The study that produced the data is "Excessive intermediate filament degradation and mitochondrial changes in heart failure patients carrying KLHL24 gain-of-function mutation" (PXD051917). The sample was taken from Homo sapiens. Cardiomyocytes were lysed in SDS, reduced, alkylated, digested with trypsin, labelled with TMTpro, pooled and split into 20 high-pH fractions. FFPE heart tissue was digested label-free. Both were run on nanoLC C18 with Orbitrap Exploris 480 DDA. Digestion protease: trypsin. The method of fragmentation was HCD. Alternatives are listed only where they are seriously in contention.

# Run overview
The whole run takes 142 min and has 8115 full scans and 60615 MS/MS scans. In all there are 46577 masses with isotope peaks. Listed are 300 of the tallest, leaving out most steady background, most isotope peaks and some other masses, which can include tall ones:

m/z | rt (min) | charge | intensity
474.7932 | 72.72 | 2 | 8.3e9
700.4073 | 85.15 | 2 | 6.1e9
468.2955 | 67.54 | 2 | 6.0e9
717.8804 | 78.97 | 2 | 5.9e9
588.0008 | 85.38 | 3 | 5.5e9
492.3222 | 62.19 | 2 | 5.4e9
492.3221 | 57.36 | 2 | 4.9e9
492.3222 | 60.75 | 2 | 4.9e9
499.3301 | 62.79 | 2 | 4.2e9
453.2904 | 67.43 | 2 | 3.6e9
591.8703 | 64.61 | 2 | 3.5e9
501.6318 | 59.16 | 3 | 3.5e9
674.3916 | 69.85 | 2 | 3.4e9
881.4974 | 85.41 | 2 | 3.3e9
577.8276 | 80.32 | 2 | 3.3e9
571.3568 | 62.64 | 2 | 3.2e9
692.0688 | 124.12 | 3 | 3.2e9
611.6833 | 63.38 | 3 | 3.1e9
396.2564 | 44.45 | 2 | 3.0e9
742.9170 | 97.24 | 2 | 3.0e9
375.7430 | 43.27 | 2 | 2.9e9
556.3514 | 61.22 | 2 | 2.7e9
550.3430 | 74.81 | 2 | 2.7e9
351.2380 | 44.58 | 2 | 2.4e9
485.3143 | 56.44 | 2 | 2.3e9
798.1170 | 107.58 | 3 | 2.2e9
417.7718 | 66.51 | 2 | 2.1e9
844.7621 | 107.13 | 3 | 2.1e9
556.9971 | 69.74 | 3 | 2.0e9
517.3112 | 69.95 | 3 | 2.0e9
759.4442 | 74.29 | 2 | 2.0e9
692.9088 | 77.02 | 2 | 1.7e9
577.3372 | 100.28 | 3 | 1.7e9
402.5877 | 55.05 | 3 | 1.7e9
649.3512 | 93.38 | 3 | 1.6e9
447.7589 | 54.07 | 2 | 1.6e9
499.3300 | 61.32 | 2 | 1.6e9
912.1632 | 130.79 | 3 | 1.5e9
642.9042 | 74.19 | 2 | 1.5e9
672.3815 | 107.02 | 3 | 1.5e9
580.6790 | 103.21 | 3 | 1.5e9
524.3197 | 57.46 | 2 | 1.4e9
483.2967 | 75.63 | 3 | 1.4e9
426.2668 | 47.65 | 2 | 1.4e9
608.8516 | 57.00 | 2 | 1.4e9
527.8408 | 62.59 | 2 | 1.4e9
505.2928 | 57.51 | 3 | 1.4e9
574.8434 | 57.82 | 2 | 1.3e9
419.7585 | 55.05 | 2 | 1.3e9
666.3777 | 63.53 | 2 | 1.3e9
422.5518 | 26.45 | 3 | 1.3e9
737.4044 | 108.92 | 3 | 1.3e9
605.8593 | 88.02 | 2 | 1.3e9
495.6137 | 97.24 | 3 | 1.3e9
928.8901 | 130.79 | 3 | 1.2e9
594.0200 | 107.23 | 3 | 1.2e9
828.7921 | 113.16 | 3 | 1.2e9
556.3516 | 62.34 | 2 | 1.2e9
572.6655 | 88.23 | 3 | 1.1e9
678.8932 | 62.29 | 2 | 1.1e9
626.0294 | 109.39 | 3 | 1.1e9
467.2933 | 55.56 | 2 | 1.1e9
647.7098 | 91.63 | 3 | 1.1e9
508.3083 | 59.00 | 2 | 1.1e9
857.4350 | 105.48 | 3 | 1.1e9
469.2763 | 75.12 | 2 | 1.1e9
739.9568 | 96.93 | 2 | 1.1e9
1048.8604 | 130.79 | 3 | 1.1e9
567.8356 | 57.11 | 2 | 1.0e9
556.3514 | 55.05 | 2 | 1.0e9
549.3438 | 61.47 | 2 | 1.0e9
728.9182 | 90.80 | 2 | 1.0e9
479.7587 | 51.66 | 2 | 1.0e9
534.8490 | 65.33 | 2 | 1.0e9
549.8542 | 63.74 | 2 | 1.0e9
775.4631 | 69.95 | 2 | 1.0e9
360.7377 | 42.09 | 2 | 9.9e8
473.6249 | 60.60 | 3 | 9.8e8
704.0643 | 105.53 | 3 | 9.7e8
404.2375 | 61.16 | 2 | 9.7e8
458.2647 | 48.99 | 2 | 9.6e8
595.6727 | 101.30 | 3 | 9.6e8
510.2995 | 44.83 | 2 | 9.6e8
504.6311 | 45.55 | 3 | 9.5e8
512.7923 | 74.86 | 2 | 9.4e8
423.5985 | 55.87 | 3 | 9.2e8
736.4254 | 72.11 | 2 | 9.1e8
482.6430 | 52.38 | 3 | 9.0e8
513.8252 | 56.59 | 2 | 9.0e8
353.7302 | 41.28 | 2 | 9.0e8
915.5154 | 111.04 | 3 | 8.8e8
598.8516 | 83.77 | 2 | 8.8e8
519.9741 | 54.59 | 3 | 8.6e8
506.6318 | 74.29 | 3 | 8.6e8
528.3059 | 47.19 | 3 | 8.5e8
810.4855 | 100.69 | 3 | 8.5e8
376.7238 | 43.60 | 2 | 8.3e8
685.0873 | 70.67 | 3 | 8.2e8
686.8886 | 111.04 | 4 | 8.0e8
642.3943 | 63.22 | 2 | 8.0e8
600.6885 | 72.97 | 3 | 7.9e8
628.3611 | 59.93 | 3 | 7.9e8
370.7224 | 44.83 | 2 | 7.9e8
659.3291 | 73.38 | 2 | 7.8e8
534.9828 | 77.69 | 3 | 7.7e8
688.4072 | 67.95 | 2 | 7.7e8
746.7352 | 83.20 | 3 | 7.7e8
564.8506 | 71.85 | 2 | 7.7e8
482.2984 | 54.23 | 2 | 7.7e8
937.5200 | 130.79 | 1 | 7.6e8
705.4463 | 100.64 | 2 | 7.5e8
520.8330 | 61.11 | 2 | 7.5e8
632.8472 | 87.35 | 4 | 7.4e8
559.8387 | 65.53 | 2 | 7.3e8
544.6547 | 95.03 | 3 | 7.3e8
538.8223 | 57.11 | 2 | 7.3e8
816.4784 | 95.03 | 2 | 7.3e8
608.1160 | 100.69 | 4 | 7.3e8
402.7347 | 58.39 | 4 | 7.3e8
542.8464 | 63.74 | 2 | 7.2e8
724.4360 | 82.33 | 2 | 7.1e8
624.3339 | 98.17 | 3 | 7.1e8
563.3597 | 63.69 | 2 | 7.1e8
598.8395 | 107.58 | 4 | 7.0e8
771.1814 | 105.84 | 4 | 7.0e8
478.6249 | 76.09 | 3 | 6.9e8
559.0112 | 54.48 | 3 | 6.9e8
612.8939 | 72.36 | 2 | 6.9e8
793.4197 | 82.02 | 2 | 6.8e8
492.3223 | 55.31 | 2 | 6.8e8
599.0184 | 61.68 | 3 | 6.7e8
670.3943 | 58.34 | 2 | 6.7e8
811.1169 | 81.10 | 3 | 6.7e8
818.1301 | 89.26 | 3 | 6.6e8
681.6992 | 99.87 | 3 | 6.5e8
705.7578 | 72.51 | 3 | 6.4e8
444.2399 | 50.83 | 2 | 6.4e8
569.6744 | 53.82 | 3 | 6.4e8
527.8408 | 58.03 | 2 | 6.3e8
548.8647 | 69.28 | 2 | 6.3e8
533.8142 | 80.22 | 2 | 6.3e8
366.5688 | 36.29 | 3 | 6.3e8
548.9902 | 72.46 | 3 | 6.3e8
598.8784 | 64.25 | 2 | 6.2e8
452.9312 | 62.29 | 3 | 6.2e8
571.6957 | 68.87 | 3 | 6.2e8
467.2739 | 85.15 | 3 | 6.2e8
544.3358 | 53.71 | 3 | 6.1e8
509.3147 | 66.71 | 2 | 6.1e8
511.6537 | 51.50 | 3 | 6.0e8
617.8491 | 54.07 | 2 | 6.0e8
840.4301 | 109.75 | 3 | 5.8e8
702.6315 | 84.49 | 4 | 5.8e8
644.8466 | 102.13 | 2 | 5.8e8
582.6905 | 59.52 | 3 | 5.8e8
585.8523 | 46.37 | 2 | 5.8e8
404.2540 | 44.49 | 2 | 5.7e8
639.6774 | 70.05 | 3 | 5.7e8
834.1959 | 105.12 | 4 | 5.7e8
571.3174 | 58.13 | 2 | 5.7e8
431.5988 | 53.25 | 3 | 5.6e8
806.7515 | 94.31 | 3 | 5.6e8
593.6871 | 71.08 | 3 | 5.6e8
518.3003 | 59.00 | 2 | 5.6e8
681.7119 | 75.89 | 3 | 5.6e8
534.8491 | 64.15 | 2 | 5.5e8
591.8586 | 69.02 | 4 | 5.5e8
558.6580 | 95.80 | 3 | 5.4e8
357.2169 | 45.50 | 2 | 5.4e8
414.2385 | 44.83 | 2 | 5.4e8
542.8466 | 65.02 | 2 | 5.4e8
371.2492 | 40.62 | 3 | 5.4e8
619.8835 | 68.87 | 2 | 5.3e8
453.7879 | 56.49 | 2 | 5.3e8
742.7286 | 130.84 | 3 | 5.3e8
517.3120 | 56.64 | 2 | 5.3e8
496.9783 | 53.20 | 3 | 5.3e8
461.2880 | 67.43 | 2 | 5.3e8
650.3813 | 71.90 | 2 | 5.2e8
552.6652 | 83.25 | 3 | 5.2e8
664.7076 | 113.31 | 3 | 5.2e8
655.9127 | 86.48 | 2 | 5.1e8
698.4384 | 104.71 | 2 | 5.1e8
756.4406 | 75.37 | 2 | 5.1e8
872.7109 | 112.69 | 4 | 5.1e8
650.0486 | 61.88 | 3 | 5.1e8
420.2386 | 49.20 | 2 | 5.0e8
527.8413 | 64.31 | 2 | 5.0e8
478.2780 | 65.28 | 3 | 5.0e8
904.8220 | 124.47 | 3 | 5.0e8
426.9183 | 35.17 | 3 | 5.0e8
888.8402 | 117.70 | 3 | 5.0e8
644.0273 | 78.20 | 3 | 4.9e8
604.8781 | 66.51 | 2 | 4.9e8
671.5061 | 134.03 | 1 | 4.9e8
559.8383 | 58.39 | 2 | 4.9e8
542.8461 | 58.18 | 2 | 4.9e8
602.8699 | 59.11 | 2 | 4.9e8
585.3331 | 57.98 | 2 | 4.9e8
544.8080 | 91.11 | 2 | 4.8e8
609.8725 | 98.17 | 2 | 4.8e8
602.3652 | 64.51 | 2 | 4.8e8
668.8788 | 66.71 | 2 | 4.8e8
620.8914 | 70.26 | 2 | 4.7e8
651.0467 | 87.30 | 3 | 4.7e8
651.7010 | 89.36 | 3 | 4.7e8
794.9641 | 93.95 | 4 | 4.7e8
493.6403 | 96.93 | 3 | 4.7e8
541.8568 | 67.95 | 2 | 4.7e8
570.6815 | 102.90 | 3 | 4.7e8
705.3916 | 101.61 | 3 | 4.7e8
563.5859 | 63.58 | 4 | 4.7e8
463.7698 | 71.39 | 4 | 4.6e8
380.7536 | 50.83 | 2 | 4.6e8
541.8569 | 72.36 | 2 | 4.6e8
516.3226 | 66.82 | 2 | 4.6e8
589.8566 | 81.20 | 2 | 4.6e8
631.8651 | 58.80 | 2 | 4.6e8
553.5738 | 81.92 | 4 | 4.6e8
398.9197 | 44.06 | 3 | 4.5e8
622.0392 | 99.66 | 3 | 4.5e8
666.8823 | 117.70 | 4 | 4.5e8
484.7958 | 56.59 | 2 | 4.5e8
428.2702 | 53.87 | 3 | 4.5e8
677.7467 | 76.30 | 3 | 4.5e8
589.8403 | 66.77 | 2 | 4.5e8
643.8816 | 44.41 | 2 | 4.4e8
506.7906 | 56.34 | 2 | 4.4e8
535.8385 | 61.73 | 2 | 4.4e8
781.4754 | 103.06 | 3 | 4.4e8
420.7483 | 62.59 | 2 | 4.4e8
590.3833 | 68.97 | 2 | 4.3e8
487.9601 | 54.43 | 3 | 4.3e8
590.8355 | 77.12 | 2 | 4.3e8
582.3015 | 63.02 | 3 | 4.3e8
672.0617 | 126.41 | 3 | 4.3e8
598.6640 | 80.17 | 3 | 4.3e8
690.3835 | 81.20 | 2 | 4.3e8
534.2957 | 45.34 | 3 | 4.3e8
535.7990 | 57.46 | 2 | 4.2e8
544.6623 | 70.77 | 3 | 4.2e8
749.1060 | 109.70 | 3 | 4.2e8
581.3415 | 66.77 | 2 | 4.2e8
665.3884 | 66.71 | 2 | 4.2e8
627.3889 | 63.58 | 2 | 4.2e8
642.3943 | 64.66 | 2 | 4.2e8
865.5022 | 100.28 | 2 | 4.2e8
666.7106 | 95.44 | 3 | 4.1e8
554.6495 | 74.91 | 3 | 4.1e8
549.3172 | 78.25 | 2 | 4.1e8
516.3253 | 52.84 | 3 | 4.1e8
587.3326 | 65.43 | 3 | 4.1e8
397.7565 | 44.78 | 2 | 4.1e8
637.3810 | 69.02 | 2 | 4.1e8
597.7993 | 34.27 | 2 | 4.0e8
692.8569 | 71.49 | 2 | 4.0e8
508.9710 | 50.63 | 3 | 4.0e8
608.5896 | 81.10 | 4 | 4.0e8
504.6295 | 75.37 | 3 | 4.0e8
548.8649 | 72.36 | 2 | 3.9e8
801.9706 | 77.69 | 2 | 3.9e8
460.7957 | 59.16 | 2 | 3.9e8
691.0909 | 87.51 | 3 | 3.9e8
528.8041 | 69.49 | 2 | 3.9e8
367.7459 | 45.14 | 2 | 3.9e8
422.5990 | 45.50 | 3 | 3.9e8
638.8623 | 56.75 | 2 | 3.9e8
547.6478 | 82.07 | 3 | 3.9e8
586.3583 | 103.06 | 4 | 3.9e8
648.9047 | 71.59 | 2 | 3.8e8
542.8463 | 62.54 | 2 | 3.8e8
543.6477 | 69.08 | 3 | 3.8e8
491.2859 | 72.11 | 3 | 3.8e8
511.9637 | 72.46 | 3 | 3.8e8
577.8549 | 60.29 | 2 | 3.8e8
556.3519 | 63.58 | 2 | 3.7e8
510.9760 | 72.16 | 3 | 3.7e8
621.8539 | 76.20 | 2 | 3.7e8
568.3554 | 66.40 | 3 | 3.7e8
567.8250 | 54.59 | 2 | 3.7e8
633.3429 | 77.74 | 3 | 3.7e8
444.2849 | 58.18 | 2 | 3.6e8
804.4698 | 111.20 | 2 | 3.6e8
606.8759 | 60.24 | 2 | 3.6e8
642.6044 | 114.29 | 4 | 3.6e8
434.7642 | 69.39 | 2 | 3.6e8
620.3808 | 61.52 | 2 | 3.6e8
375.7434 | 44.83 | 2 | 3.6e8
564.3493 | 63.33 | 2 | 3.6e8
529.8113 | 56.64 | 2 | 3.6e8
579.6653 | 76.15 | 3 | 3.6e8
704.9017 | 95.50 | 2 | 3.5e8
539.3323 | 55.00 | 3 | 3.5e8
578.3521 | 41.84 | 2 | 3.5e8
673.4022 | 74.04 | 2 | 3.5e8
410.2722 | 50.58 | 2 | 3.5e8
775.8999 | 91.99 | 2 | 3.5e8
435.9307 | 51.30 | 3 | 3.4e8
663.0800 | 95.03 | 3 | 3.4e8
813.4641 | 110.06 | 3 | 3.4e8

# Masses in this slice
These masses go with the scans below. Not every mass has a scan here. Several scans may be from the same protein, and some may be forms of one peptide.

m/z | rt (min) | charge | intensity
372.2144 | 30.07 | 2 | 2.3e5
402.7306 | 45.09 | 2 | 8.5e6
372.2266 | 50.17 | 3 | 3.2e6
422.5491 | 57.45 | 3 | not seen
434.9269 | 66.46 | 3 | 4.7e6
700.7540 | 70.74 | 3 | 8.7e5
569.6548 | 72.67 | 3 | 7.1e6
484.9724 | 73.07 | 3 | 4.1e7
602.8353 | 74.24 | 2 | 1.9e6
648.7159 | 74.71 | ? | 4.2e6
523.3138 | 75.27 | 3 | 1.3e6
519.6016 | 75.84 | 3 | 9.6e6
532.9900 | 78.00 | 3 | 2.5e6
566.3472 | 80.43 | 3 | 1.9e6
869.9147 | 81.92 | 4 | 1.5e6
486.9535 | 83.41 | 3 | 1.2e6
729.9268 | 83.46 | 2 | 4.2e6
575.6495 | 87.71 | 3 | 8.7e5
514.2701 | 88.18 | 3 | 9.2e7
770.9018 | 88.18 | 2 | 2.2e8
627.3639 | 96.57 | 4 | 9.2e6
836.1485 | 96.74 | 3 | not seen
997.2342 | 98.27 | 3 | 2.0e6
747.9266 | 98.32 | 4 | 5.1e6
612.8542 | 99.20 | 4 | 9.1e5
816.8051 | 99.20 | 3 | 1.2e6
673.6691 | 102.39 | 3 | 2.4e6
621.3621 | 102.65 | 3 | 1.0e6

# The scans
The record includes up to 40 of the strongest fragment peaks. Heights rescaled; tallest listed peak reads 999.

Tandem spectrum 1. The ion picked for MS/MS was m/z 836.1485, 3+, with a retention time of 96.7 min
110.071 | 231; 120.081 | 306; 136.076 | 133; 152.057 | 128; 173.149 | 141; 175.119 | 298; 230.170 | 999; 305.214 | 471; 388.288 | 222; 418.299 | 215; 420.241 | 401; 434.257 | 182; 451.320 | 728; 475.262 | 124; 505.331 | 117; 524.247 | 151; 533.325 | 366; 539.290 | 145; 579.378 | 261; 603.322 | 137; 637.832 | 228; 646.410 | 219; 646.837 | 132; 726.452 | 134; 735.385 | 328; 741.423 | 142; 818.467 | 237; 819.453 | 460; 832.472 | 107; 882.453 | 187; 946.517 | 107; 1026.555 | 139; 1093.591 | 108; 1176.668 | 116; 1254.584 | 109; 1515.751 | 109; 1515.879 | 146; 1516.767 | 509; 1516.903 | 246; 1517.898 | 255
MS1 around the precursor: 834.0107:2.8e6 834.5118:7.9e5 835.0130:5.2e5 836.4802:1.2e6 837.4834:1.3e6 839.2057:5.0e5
Best hit: [TMTpro]-EVSDFIQDSGQIK[TMTpro]K[TMTpro]
P(correct): 0.90
Could also be: none close
Interpreted peaks:
ion	m/z
y1	451.320
intact tag	305.214
b2	533.325
b4	735.385
immonium F	120.081
b5	882.453
b1	434.257
a2	505.331

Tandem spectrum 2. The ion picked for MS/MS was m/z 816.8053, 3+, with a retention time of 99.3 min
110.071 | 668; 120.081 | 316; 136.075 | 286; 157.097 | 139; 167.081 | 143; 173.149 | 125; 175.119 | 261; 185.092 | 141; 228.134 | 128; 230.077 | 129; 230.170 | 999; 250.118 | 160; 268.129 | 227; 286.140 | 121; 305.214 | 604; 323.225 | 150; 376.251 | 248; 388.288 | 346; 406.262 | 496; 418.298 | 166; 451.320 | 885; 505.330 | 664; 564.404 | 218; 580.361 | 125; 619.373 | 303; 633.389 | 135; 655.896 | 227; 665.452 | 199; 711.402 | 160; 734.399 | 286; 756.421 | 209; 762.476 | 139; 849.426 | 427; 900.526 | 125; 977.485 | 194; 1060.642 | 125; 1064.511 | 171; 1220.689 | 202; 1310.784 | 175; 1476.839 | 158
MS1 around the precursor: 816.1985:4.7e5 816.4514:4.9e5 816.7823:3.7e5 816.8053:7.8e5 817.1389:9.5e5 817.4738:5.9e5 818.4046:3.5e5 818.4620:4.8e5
Best hit: [TMTpro]-AYEQK[TMTpro]PADLLMEK[TMTpro]
P(correct): 0.99
Could also be: none close
Interpreted peaks:
ion	m/z
y1	451.320
intact tag	305.214
immonium Y	136.075
b1	376.251
b8++	756.421
y8	1220.689
y3	711.402
y2	580.361

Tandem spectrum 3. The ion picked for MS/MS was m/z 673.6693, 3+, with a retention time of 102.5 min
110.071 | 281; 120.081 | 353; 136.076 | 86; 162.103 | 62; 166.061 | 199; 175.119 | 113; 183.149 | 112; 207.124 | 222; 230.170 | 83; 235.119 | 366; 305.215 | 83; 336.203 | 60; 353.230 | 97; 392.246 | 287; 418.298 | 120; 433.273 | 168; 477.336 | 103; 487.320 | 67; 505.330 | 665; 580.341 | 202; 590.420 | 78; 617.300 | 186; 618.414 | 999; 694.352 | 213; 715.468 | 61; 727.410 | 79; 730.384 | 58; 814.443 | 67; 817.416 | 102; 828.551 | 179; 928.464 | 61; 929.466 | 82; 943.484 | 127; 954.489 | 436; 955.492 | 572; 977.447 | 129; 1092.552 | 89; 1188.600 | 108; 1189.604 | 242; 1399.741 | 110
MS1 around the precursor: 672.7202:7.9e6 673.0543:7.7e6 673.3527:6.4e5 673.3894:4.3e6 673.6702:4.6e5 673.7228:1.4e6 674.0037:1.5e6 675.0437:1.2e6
Best hit: [TMTpro]-QFFSEVC[Carbamidomethyl]SLGQQER
P(correct): 0.99
Could also be: none close
Interpreted peaks:
ion	m/z
immonium F	120.081
b2	580.341
y5	617.300
b1	433.273
y8	977.447
b5	943.484
y1	175.119
y7	817.416
intact tag	305.215
b3	727.410
b4	814.443
y6	730.384
Further peaks fit a co-eluting peptide: [TMTpro]-SIIPLPHPVRPEDIE/3 at m/z 672.72, with b2 505.330, b3 618.414, b4 715.468, b5 828.551, y8 954.489, y10 1188.600

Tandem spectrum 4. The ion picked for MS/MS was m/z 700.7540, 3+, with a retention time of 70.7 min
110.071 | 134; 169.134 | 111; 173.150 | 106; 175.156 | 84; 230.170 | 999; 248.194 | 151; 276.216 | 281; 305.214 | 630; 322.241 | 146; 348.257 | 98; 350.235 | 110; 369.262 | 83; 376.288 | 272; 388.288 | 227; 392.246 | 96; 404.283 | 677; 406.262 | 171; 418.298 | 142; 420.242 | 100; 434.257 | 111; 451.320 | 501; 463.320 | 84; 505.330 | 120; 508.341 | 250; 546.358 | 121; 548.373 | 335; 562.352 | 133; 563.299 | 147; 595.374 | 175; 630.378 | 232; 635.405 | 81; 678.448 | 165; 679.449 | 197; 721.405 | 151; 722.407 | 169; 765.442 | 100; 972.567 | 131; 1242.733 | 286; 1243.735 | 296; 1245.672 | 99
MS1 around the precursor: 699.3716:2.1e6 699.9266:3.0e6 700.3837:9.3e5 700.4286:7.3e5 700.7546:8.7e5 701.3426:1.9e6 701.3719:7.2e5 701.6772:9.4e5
Best hit: [TMTpro]-K[TMTpro]LVEEQNAEK[TMTpro]
P(correct): 0.90
Could also be: none close
Interpreted peaks:
ion	m/z
intact tag	305.214
y1	451.320
b5-H2O++	595.374
y2-H2O	562.352
y4	765.442
b1++	369.262

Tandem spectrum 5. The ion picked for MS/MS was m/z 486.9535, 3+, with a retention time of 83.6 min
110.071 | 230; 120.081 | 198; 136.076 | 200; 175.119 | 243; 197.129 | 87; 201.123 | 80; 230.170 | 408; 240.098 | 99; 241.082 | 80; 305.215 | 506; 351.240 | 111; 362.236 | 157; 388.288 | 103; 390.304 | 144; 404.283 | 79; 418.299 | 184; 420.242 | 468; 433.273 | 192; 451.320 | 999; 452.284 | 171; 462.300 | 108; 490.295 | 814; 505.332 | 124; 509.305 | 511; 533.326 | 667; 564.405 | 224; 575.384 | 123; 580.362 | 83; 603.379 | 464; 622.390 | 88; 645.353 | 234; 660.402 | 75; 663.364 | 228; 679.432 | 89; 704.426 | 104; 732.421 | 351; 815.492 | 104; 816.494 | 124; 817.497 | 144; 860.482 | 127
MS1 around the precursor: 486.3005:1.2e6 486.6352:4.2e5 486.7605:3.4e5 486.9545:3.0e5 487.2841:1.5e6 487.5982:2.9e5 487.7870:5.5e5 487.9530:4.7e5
Best hit: [TMTpro]-FGIQEEK[TMTpro]
P(correct): 0.95
Could also be: none close
Interpreted peaks:
ion	m/z
y1	451.320
b2	509.305
intact tag	305.215
immonium F	120.081
b1	452.284
b3	622.390
y2	580.362

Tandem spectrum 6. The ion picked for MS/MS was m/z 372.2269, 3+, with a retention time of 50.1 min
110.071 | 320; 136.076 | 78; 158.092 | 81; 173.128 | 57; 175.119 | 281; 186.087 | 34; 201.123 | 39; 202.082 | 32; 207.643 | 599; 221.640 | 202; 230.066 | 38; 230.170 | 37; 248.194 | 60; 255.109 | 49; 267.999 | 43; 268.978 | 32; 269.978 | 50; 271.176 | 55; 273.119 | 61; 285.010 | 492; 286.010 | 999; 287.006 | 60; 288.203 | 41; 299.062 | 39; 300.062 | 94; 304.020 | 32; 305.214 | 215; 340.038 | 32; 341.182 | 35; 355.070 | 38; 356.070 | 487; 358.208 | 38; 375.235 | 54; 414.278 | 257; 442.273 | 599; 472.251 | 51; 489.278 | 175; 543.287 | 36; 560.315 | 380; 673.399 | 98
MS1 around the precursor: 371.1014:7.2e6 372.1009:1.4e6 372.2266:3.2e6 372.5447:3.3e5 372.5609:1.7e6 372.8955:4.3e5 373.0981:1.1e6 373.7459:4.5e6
Best hit: [TMTpro]-HIANSIR
P(correct): 0.99
Could also be: none close
Interpreted peaks:
ion	m/z
b1	442.273
y5	560.315
immonium H	110.071
y1	175.119
a1	414.278
intact tag	305.214
b1++	221.640
y4	489.278
y6	673.399
y1-NH3	158.092
internal ANS	273.119
internal SI-CO	173.128
y2-NH3	271.176
y3	375.235
y4-NH3	472.251
internal ANS-H2O	255.109
y2	288.203
internal SI	201.123
y3-NH3	358.208
y5-NH3	543.287
internal AN	186.087
internal NS	202.082

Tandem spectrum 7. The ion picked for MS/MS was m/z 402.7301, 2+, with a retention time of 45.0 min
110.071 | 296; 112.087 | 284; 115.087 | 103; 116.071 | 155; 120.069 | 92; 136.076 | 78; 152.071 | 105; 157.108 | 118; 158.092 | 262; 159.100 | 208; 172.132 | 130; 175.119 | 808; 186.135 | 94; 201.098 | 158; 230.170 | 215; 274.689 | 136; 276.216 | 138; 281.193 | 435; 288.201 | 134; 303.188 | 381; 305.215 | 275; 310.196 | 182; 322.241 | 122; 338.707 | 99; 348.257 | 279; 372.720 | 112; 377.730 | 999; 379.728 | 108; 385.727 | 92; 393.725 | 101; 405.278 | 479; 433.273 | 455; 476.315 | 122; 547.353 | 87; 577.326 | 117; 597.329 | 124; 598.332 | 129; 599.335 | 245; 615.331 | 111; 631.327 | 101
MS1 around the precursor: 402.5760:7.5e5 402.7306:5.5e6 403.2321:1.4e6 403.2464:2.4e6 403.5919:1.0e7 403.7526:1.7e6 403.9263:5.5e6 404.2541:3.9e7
Best hit: not identified

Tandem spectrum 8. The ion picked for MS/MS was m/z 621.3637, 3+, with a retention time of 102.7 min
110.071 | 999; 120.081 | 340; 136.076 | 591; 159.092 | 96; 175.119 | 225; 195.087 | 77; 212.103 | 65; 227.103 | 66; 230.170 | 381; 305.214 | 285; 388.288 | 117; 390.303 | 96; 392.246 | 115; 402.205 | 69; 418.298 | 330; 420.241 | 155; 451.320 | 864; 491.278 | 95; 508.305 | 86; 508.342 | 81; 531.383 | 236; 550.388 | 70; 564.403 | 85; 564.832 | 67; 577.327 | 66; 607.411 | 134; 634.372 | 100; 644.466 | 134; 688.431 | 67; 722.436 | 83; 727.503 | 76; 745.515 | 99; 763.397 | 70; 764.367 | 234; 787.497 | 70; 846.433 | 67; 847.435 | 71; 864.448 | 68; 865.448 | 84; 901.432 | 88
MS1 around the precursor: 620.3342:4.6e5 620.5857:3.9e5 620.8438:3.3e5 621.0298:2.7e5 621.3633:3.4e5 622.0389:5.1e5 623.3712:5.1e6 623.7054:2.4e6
Best hit: [TMTpro]-LILTLTHGTAVC[Carbamidomethyl]TR selected as M+2
P(correct): 0.99
Could also be: none close
Interpreted peaks:
ion	m/z
immonium H	110.071
b1	418.298
intact tag	305.214
b2	531.383
y7	764.367
y1	175.119
b3	644.466
b4	745.515
a1	390.303
y8	901.432
b4-H2O	727.503

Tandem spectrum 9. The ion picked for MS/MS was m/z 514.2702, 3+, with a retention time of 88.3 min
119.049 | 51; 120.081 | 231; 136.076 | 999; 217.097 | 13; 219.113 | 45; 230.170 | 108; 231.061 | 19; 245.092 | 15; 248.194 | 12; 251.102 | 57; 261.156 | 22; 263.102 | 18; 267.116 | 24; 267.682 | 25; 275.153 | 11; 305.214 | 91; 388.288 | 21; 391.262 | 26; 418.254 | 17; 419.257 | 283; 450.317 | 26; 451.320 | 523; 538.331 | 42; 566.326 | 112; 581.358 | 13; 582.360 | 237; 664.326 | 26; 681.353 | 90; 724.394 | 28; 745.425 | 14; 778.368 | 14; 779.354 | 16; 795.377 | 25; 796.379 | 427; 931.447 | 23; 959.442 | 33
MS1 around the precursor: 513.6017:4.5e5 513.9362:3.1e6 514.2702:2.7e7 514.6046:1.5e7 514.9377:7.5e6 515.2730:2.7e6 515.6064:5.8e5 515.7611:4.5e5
Best hit: [TMTpro]-NFDDYMK[TMTpro]
P(correct): 0.99
Could also be: none close
Interpreted peaks:
ion	m/z
immonium Y	136.076
y1	451.320
b4	796.379
b1	419.257
y2	582.360
immonium F	120.081
b2	566.326
intact tag	305.214
b3	681.353
a2	538.331
b5	959.442
a1	391.262
b3-NH3	664.326
a5	931.447
internal DD	231.061
internal FD	263.102
b4-NH3	779.354
y3	745.425
b4-H2O	778.368

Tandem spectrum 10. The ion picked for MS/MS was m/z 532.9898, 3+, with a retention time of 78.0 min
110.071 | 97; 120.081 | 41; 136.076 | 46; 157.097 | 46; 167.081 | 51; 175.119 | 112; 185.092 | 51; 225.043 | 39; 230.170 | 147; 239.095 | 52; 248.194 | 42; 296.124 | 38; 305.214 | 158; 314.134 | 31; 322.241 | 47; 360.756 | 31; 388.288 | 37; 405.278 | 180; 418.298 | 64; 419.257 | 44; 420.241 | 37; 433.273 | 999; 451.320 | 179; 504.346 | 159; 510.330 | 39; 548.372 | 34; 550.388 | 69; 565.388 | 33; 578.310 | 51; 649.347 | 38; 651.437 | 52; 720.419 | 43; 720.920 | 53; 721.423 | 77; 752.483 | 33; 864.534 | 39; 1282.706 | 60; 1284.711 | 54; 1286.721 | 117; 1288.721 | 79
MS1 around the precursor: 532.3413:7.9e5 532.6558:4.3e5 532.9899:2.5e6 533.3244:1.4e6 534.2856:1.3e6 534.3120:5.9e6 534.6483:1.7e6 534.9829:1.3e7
Best hit: [TMTpro]-ASDALDK[TMTpro]IR
P(correct): 0.60
Could also be: none close
Interpreted peaks:
ion	m/z
intact tag	305.214
y1	175.119
b3	578.310
y6++	510.330
b4	649.347
y3++	360.756

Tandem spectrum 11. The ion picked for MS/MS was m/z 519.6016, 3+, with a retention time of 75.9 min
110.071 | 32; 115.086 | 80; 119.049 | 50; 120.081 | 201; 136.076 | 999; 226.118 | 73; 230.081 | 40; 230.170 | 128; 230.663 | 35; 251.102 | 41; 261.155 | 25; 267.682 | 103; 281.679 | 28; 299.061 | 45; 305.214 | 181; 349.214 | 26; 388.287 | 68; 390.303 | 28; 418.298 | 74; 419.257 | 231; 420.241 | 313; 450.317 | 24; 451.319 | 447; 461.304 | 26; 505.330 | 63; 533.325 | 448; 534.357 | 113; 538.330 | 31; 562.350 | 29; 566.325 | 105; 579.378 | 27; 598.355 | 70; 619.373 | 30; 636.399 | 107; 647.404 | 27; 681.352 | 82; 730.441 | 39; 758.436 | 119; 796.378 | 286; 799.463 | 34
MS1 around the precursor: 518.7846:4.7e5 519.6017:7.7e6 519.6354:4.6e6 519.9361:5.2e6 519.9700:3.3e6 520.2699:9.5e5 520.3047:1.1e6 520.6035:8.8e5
Against scan 9, this peptide measures about 15.99 Da heavier. The peaks in common include that scan's b1, b2, b3, b4 and y1. Shifted by that mass: that scan's y2 to 598.355.
Best hit: [TMTpro]-NFDDYM[Oxidation]K[TMTpro]
P(correct): 0.99
Could also be: none close
Interpreted peaks:
ion	m/z
immonium Y	136.076
y1	451.319
b4	796.378
b1	419.257
immonium F	120.081
intact tag	305.214
y2-CH4SO	534.357
b2	566.325
b3	681.352
y2	598.355
a2	538.330

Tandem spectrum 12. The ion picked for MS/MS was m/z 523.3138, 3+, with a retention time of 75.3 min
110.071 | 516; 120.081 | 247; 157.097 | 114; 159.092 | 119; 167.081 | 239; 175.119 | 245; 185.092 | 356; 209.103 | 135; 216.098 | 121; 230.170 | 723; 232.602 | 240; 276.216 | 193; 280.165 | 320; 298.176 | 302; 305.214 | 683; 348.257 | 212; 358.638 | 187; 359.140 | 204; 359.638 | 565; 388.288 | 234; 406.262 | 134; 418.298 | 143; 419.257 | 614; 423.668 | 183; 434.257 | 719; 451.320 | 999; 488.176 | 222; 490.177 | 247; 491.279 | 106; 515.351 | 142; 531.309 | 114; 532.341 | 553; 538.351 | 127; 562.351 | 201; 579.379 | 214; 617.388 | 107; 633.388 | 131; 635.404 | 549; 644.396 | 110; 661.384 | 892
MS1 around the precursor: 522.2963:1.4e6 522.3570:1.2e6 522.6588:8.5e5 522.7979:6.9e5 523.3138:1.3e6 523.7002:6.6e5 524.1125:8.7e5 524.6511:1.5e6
Best hit: [TMTpro]-NLEISQQK[TMTpro]
P(correct): 0.70
Could also be: none close
Interpreted peaks:
ion	m/z
y1	451.320
b3	661.384
intact tag	305.214
b1	419.257
b2	532.341
y2	579.379
y2-NH3	562.351
a3	633.388

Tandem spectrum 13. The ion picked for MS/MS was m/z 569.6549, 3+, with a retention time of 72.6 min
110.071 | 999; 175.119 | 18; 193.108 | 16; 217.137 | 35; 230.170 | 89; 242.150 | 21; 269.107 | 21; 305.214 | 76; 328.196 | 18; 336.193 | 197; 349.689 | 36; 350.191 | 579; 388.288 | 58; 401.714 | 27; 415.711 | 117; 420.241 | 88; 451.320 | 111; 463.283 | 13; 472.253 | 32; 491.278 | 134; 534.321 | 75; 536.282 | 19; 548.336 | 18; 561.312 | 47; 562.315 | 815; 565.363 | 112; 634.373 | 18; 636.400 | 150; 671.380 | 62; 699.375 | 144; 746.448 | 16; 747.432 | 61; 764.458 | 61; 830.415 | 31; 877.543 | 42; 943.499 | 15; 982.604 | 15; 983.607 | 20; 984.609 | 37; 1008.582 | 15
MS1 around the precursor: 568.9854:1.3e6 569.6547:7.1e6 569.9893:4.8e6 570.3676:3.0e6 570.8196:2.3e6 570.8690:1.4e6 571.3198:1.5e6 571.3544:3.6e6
Best hit: [TMTpro]-DAAHMLQANK[TMTpro]
P(correct): 0.99
Could also be: none close
Interpreted peaks:
ion	m/z
immonium H	110.071
b3	562.315
b4++	350.191
y3	636.400
b4	699.375
b2	491.278
b5++	415.711
y2	565.363
y1	451.320
b1	420.241
intact tag	305.214
a3	534.321
a4	671.380
y4	764.458
y4-NH3	747.432
y5	877.543
b6++	472.253
b5	830.415
internal LQ	242.150
internal HM	269.107
b7++	536.282
y2-NH3	548.336
y4-H2O	746.448
y6	1008.582
b6	943.499
a2	463.283

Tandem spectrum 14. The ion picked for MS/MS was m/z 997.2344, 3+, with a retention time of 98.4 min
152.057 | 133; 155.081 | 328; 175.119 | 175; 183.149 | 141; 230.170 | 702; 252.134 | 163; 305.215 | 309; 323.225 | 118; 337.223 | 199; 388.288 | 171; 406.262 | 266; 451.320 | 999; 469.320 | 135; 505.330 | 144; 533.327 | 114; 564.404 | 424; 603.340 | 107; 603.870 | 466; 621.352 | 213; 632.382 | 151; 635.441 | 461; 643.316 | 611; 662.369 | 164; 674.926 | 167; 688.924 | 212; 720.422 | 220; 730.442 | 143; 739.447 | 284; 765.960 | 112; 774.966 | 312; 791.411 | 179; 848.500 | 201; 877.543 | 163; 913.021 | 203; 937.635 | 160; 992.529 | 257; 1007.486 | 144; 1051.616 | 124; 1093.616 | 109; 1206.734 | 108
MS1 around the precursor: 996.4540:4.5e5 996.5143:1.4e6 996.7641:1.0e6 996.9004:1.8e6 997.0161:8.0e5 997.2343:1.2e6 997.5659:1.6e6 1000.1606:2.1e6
Best hit: [TMTpro]-TVK[TMTpro]GPDGLTAFEATDNQAIK[TMTpro] selected as M+1
P(correct): 0.99
Could also be: none close
Interpreted peaks:
ion	m/z
y1	451.320
b6++	603.870
y3	635.441
y2	564.404
internal GP	155.081
b10++	774.966
intact tag	305.215
b9++	739.447
b1	406.262
b8++	688.924
b12++	913.021
b11++	848.500
y5	877.543
b3	937.635
b7++	632.382
b2	505.330
b9-H2O++	730.442
b3++	469.320
b10-H2O++	765.960
y7	1093.616
b6	1206.734

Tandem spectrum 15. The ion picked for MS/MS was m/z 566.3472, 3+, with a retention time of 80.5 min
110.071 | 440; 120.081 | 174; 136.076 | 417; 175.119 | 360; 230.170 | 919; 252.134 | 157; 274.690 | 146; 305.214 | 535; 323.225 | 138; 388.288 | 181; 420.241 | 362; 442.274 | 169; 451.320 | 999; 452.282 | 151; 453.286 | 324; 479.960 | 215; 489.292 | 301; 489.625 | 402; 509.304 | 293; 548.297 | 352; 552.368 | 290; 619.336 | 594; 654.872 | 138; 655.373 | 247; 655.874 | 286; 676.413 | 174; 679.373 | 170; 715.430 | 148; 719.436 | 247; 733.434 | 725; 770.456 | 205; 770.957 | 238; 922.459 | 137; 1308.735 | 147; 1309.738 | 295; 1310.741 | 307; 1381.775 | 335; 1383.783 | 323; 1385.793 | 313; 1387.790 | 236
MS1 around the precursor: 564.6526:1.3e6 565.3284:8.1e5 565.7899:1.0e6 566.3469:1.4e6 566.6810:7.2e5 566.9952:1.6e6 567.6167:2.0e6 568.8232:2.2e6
Best hit: no peptide assigned

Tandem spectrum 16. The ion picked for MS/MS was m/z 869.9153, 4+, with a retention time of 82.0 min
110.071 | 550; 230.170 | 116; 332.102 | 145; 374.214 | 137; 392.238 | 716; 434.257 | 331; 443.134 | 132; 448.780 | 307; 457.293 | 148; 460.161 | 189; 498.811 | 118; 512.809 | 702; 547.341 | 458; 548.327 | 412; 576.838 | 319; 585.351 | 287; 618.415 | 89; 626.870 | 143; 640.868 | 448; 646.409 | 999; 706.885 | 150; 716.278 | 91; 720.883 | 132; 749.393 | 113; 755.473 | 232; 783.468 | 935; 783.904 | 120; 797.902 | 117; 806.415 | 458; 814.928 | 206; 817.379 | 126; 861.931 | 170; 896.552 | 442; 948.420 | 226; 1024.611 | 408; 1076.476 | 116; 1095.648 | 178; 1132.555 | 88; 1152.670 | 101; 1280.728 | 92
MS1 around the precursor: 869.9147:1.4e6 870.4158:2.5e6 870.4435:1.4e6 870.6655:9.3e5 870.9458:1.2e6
Best hit: [TMTpro]-LLVSMC[Carbamidomethyl]QGNRDENQSINHQMAQEDAQR
P(correct): 0.60
Could also be: none close
Interpreted peaks:
ion	m/z
immonium H	110.071
y8	948.420
y3	374.214
y7	817.379
y9	1076.476
b17++	1132.555

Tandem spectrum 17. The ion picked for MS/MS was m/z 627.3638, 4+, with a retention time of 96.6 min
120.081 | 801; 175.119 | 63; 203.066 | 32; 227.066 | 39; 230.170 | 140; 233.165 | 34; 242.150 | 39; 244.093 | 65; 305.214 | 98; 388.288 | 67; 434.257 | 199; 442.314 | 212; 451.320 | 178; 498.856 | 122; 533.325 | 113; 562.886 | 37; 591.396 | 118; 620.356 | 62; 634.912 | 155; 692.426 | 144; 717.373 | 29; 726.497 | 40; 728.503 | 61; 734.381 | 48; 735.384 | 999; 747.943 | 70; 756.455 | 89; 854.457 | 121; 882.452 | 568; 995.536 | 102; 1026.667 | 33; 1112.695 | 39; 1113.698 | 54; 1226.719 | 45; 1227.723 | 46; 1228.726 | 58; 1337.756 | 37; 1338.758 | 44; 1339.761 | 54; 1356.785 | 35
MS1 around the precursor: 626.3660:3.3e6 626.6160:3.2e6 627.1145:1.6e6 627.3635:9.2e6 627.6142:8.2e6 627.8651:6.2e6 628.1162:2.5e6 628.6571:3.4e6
Same neutral mass as scan 1, at another charge and at about the same time. Recurring here: scan 1's b1, b2, b4, b5 and y1.
Best hit: [TMTpro]-EVSDFIQDSGQIK[TMTpro]K[TMTpro]
P(correct): 0.99
Could also be: none close
Interpreted peaks:
ion	m/z
b4	735.384
immonium F	120.081
b5	882.452
y2++	442.314
b1	434.257
y1	451.320
y6++	634.912
y7++	692.426
y3++	498.856
a5	854.457
y5++	591.396
b2	533.325
b6	995.536
intact tag	305.214
y8++	756.455
y8-NH3++	747.943
internal QD	244.093
b3	620.356
internal IQ	242.150
y4++	562.886
internal SD	203.066
b4-H2O	717.373

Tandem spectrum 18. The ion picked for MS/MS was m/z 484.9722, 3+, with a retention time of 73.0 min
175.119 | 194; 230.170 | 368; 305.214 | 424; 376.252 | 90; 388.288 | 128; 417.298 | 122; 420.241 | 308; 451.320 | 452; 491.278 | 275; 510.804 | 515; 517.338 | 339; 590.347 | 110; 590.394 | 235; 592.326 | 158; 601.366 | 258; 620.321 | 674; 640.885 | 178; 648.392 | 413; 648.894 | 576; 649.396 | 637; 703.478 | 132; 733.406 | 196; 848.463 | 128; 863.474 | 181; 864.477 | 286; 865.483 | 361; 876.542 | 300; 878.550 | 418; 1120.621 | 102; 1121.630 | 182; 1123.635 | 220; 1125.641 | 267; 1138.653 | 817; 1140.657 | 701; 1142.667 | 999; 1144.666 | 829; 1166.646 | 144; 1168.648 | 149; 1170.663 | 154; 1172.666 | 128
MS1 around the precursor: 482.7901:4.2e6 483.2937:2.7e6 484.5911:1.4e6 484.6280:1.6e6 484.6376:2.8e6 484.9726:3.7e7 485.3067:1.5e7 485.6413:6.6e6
Best hit: [TMTpro]-DAEILRK[TMTpro]
P(correct): 0.95
Could also be: none close
Interpreted peaks:
ion	m/z
b3	620.321
y1	451.320
intact tag	305.214
y6++	517.338
b1	420.241
b2	491.278
y2-NH3	590.394
b4	733.406
a3	592.326
y3-NH3	703.478
y4++	417.298

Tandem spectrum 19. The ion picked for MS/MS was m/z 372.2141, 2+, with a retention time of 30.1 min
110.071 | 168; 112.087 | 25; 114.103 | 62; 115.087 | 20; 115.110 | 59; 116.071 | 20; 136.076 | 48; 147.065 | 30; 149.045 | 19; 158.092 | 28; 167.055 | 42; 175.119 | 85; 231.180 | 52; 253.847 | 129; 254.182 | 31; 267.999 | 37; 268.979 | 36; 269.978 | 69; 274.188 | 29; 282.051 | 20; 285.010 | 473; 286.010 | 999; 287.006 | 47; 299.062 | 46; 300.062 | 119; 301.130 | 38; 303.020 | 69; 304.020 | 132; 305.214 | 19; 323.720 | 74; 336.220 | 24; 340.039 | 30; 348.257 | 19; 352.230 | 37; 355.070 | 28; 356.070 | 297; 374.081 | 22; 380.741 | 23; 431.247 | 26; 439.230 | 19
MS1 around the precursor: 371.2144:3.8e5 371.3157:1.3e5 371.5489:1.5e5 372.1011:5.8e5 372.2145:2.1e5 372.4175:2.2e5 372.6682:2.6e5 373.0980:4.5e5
Best hit: none found

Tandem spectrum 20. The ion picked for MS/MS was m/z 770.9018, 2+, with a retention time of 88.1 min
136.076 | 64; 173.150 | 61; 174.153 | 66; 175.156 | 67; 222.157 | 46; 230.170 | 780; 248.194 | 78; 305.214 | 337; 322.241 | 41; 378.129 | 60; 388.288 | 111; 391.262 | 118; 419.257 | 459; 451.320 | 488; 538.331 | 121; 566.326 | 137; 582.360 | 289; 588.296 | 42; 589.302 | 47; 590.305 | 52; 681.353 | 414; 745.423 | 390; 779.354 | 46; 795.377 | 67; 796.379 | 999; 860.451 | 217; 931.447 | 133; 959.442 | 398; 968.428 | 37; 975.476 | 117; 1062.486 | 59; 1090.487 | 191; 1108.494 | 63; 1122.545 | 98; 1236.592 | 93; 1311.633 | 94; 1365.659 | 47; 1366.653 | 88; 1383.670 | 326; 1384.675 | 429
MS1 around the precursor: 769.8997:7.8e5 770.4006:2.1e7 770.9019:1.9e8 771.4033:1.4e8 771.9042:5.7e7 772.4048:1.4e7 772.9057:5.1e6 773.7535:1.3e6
The same neutral mass as scan 9, in a different charge state and at about the same time. Shared peaks include that scan's b1, b2, b3, b4, b5, y1, y2 and y3.
Best hit: [TMTpro]-NFDDYMK[TMTpro]
P(correct): 0.99
Could also be: none close
Interpreted peaks:
ion	m/z
b4	796.379
y1	451.320
b1	419.257
b3	681.353
b5	959.442
y3	745.423
intact tag	305.214
y2	582.360
y4	860.451
b6	1090.487
b2	566.326
a5	931.447
a2	538.331
a1	391.262
y5	975.476
y6	1122.545
immonium Y	136.076
internal FDD	378.129
a6	1062.486
b4-NH3	779.354

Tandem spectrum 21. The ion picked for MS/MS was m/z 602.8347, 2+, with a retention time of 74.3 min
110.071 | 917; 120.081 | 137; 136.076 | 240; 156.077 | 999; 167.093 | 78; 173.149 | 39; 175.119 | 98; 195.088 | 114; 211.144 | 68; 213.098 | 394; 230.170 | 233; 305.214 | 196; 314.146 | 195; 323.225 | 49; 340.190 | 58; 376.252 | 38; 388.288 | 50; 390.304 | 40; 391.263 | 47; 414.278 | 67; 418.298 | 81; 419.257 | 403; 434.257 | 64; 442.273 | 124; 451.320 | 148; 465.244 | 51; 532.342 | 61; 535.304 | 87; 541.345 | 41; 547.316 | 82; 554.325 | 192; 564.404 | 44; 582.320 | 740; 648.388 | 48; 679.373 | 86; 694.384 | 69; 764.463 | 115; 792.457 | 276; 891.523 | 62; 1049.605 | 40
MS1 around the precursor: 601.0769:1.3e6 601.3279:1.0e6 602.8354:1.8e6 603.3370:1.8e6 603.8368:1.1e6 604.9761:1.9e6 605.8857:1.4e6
Best hit: [TMTpro]-GGGFRGRGH
P(correct): 0.95
Could also be: none close
Interpreted peaks:
ion	m/z
y1	156.077
immonium H	110.071
y5	582.320
b2	419.257
y2	213.098
intact tag	305.214
immonium F	120.081
y2-H2O	195.088
a2	391.263

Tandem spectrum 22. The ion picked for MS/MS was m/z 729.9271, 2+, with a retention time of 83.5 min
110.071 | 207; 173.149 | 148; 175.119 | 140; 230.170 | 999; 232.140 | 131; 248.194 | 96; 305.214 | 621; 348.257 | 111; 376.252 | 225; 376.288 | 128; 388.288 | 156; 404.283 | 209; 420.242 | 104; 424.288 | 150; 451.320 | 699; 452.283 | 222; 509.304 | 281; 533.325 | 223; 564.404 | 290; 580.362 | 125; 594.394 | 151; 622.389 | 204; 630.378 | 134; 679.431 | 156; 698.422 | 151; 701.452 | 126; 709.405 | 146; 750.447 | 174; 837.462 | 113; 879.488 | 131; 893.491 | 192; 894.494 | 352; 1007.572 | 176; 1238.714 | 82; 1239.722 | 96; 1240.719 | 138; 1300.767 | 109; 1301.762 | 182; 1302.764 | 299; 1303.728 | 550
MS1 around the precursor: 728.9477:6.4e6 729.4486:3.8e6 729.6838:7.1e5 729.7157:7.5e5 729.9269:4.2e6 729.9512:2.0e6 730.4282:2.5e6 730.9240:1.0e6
Same neutral mass as scan 5, at another charge and at about the same time. The peaks in common include that scan's b1, b2, b3, y1 and y2.
Best hit: [TMTpro]-FGIQEEK[TMTpro]
P(correct): 0.99
Could also be: none close
Interpreted peaks:
ion	m/z
y1	451.320
intact tag	305.214
b2	509.304
b1	452.283
b3	622.389
y6	1007.572
b4	750.447
a3	594.394
a1	424.288
y3	709.405
b5	879.488
y2	580.362
y4	837.462

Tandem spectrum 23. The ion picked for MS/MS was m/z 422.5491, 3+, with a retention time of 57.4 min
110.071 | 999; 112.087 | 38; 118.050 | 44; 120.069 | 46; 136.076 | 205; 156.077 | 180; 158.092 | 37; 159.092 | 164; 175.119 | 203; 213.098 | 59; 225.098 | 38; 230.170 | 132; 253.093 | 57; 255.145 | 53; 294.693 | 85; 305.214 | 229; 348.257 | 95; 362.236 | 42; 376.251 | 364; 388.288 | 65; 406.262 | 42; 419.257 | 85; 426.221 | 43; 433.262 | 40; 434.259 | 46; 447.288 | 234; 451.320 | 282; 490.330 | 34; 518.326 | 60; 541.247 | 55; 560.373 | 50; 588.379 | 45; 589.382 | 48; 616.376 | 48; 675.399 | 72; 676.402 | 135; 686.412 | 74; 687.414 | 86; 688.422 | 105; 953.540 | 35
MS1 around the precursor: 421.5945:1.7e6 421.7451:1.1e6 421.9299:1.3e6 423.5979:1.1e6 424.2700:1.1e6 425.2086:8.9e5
Best hit: [TMTpro]-AWYDNHR
P(correct): 0.95
Could also be: none close
Interpreted peaks:
ion	m/z
immonium H	110.071
b1	376.251
intact tag	305.214
immonium Y	136.076
y1	175.119
immonium W	159.092
a1	348.257
y4	541.247
y3	426.221
immonium R-NH3	112.087
y1-NH3	158.092

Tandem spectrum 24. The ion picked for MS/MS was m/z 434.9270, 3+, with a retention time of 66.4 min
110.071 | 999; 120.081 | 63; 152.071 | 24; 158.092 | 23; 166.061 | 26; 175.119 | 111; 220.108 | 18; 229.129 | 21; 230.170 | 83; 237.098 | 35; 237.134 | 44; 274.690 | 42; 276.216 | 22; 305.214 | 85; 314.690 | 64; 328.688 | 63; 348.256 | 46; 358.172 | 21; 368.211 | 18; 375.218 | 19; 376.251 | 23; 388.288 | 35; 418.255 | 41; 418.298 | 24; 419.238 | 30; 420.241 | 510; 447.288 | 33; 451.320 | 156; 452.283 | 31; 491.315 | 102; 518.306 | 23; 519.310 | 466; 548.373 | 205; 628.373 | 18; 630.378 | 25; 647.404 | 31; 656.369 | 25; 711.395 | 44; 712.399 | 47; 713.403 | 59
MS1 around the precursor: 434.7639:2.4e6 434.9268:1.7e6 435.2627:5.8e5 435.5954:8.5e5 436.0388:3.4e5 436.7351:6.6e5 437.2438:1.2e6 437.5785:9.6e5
Best hit: no reliable match

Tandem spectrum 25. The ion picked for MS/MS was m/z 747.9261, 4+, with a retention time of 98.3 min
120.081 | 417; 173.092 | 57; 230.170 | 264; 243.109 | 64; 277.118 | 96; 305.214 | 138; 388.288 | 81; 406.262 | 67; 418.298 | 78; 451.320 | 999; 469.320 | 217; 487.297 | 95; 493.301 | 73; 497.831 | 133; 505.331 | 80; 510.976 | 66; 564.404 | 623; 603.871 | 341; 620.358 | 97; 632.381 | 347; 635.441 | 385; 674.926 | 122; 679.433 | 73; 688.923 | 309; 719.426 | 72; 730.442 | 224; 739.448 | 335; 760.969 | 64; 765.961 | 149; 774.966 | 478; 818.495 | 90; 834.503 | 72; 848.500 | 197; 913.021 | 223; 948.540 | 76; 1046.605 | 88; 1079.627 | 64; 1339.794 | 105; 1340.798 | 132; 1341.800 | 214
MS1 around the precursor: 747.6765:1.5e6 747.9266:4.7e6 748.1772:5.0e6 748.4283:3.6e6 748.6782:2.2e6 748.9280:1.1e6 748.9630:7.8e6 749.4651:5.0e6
Best hit: [TMTpro]-TVK[TMTpro]GPDGLTAFEATDNQAIK[TMTpro]
P(correct): 0.99
Could also be: none close
Interpreted peaks:
ion	m/z
y1	451.320
y2	564.404
b10++	774.966
immonium F	120.081
y3	635.441
b7++	632.381
b6++	603.871
b9++	739.448
b8++	688.923
b9-H2O++	730.442
b12++	913.021
b3++	469.320
b11++	848.500
b10-H2O++	765.961
intact tag	305.214
b4++	497.831
internal FE	277.118
b2	505.331
b13++	948.540
b1	406.262
internal NQ	243.109
internal TA	173.092

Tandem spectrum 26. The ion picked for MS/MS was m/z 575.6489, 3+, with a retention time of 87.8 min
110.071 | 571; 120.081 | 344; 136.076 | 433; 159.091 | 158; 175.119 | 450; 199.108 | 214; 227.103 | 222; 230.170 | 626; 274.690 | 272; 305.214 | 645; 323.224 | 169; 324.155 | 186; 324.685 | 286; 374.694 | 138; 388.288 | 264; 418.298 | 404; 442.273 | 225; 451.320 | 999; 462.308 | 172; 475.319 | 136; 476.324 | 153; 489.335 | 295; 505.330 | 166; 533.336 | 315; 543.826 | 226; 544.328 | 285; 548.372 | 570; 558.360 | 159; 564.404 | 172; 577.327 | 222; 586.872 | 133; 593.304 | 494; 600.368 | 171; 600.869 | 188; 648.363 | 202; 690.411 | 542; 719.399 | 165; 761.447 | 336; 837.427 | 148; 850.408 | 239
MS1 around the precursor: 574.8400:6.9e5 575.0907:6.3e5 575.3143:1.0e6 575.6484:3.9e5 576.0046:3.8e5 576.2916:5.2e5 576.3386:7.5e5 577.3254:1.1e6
Best hit: [TMTpro]-LASNALQEPSSFR selected as M+1
P(correct): 0.99
Could also be: none close
Interpreted peaks:
ion	m/z
intact tag	305.214
a3	548.372
b4	690.411
y5	593.304
y1	175.119
b1	418.298
immonium F	120.081
b5	761.447
b2	489.335
y7	850.408
b3-H2O	558.360

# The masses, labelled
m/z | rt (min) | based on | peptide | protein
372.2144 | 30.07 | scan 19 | unknown | -
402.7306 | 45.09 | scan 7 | unknown | -
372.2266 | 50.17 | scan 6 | [TMTpro]-HIANSIR | WASHC4
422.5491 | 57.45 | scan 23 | [TMTpro]-AWYDNHR | DNAJC21
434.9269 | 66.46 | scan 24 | unknown | -
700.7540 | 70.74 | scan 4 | [TMTpro]-K[TMTpro]LVEEQNAEK[TMTpro] | DNAJC21
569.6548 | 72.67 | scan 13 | [TMTpro]-DAAHMLQANK[TMTpro] | SPAG7
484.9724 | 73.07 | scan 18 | [TMTpro]-DAEILRK[TMTpro] | ANXA7
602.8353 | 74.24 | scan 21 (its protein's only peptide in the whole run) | [TMTpro]-GGGFRGRGH | GAR1 (rests on one peptide)
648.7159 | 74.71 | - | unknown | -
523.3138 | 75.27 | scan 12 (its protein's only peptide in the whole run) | [TMTpro]-NLEISQQK[TMTpro] (uncertain) | YTHDC2, if the peptide is right (rests on one peptide)
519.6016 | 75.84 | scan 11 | [TMTpro]-NFDDYM[Oxidation]K[TMTpro] | FABP3 (or a close relative)
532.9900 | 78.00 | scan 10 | [TMTpro]-ASDALDK[TMTpro]IR (uncertain) | HSP90AB1 (or a close relative), if the peptide is right
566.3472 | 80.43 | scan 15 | unknown | -
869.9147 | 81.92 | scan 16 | [TMTpro]-LLVSMC[Carbamidomethyl]QGNRDENQSINHQMAQEDAQR (uncertain) | ANXA7, if the peptide is right
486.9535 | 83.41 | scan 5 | [TMTpro]-FGIQEEK[TMTpro] | WASHC4
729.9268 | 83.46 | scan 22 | [TMTpro]-FGIQEEK[TMTpro] | WASHC4
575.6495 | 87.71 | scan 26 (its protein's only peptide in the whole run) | [TMTpro]-LASNALQEPSSFR selected as M+1 | YTHDC2 (rests on one peptide)
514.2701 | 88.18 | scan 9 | [TMTpro]-NFDDYMK[TMTpro] | FABP3 (or a close relative)
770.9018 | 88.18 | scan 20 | [TMTpro]-NFDDYMK[TMTpro] | FABP3 (or a close relative)
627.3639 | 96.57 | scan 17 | [TMTpro]-EVSDFIQDSGQIK[TMTpro]K[TMTpro] | SPAG7
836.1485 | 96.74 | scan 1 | [TMTpro]-EVSDFIQDSGQIK[TMTpro]K[TMTpro] | SPAG7
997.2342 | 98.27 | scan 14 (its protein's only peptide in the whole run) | [TMTpro]-TVK[TMTpro]GPDGLTAFEATDNQAIK[TMTpro] selected as M+1 | MTPN (rests on one peptide)
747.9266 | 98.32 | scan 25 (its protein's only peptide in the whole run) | [TMTpro]-TVK[TMTpro]GPDGLTAFEATDNQAIK[TMTpro] | MTPN (rests on one peptide)
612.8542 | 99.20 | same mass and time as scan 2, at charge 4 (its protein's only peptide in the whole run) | [TMTpro]-AYEQK[TMTpro]PADLLMEK[TMTpro] | ERCC1 (rests on one peptide)
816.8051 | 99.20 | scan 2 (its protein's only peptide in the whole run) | [TMTpro]-AYEQK[TMTpro]PADLLMEK[TMTpro] | ERCC1 (rests on one peptide)
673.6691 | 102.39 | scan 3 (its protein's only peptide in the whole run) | [TMTpro]-QFFSEVC[Carbamidomethyl]SLGQQER | PGS1 (rests on one peptide)
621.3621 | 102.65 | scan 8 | [TMTpro]-LILTLTHGTAVC[Carbamidomethyl]TR selected as M+2 | FABP3

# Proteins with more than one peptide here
- Scans 1, 13 and 17: 2 peptides of Sperm-associated antigen 7 (SPAG7, O75391). These scans cover residues 55-68 and 178-187 of its 227 residues.
- Scans 4 and 23: 2 peptides of DnaJ homolog subfamily C member 21 (DNAJC21, Q5F1R6). These scans cover residues 63-69 and 222-231 of its 531 residues.
- Scans 5, 6 and 22: 2 peptides of WASH complex subunit 4 (WASHC4, Q2M389). These scans cover residues 234-240 and 822-828 of its 1173 residues.
- Scans 8, 9, 11 and 20: 2 peptides of Fatty acid-binding protein, heart (FABP3, P05413). These scans cover residues 16-22 and 114-127 of its 133 residues. 1 of the peptides could also come from a close relative.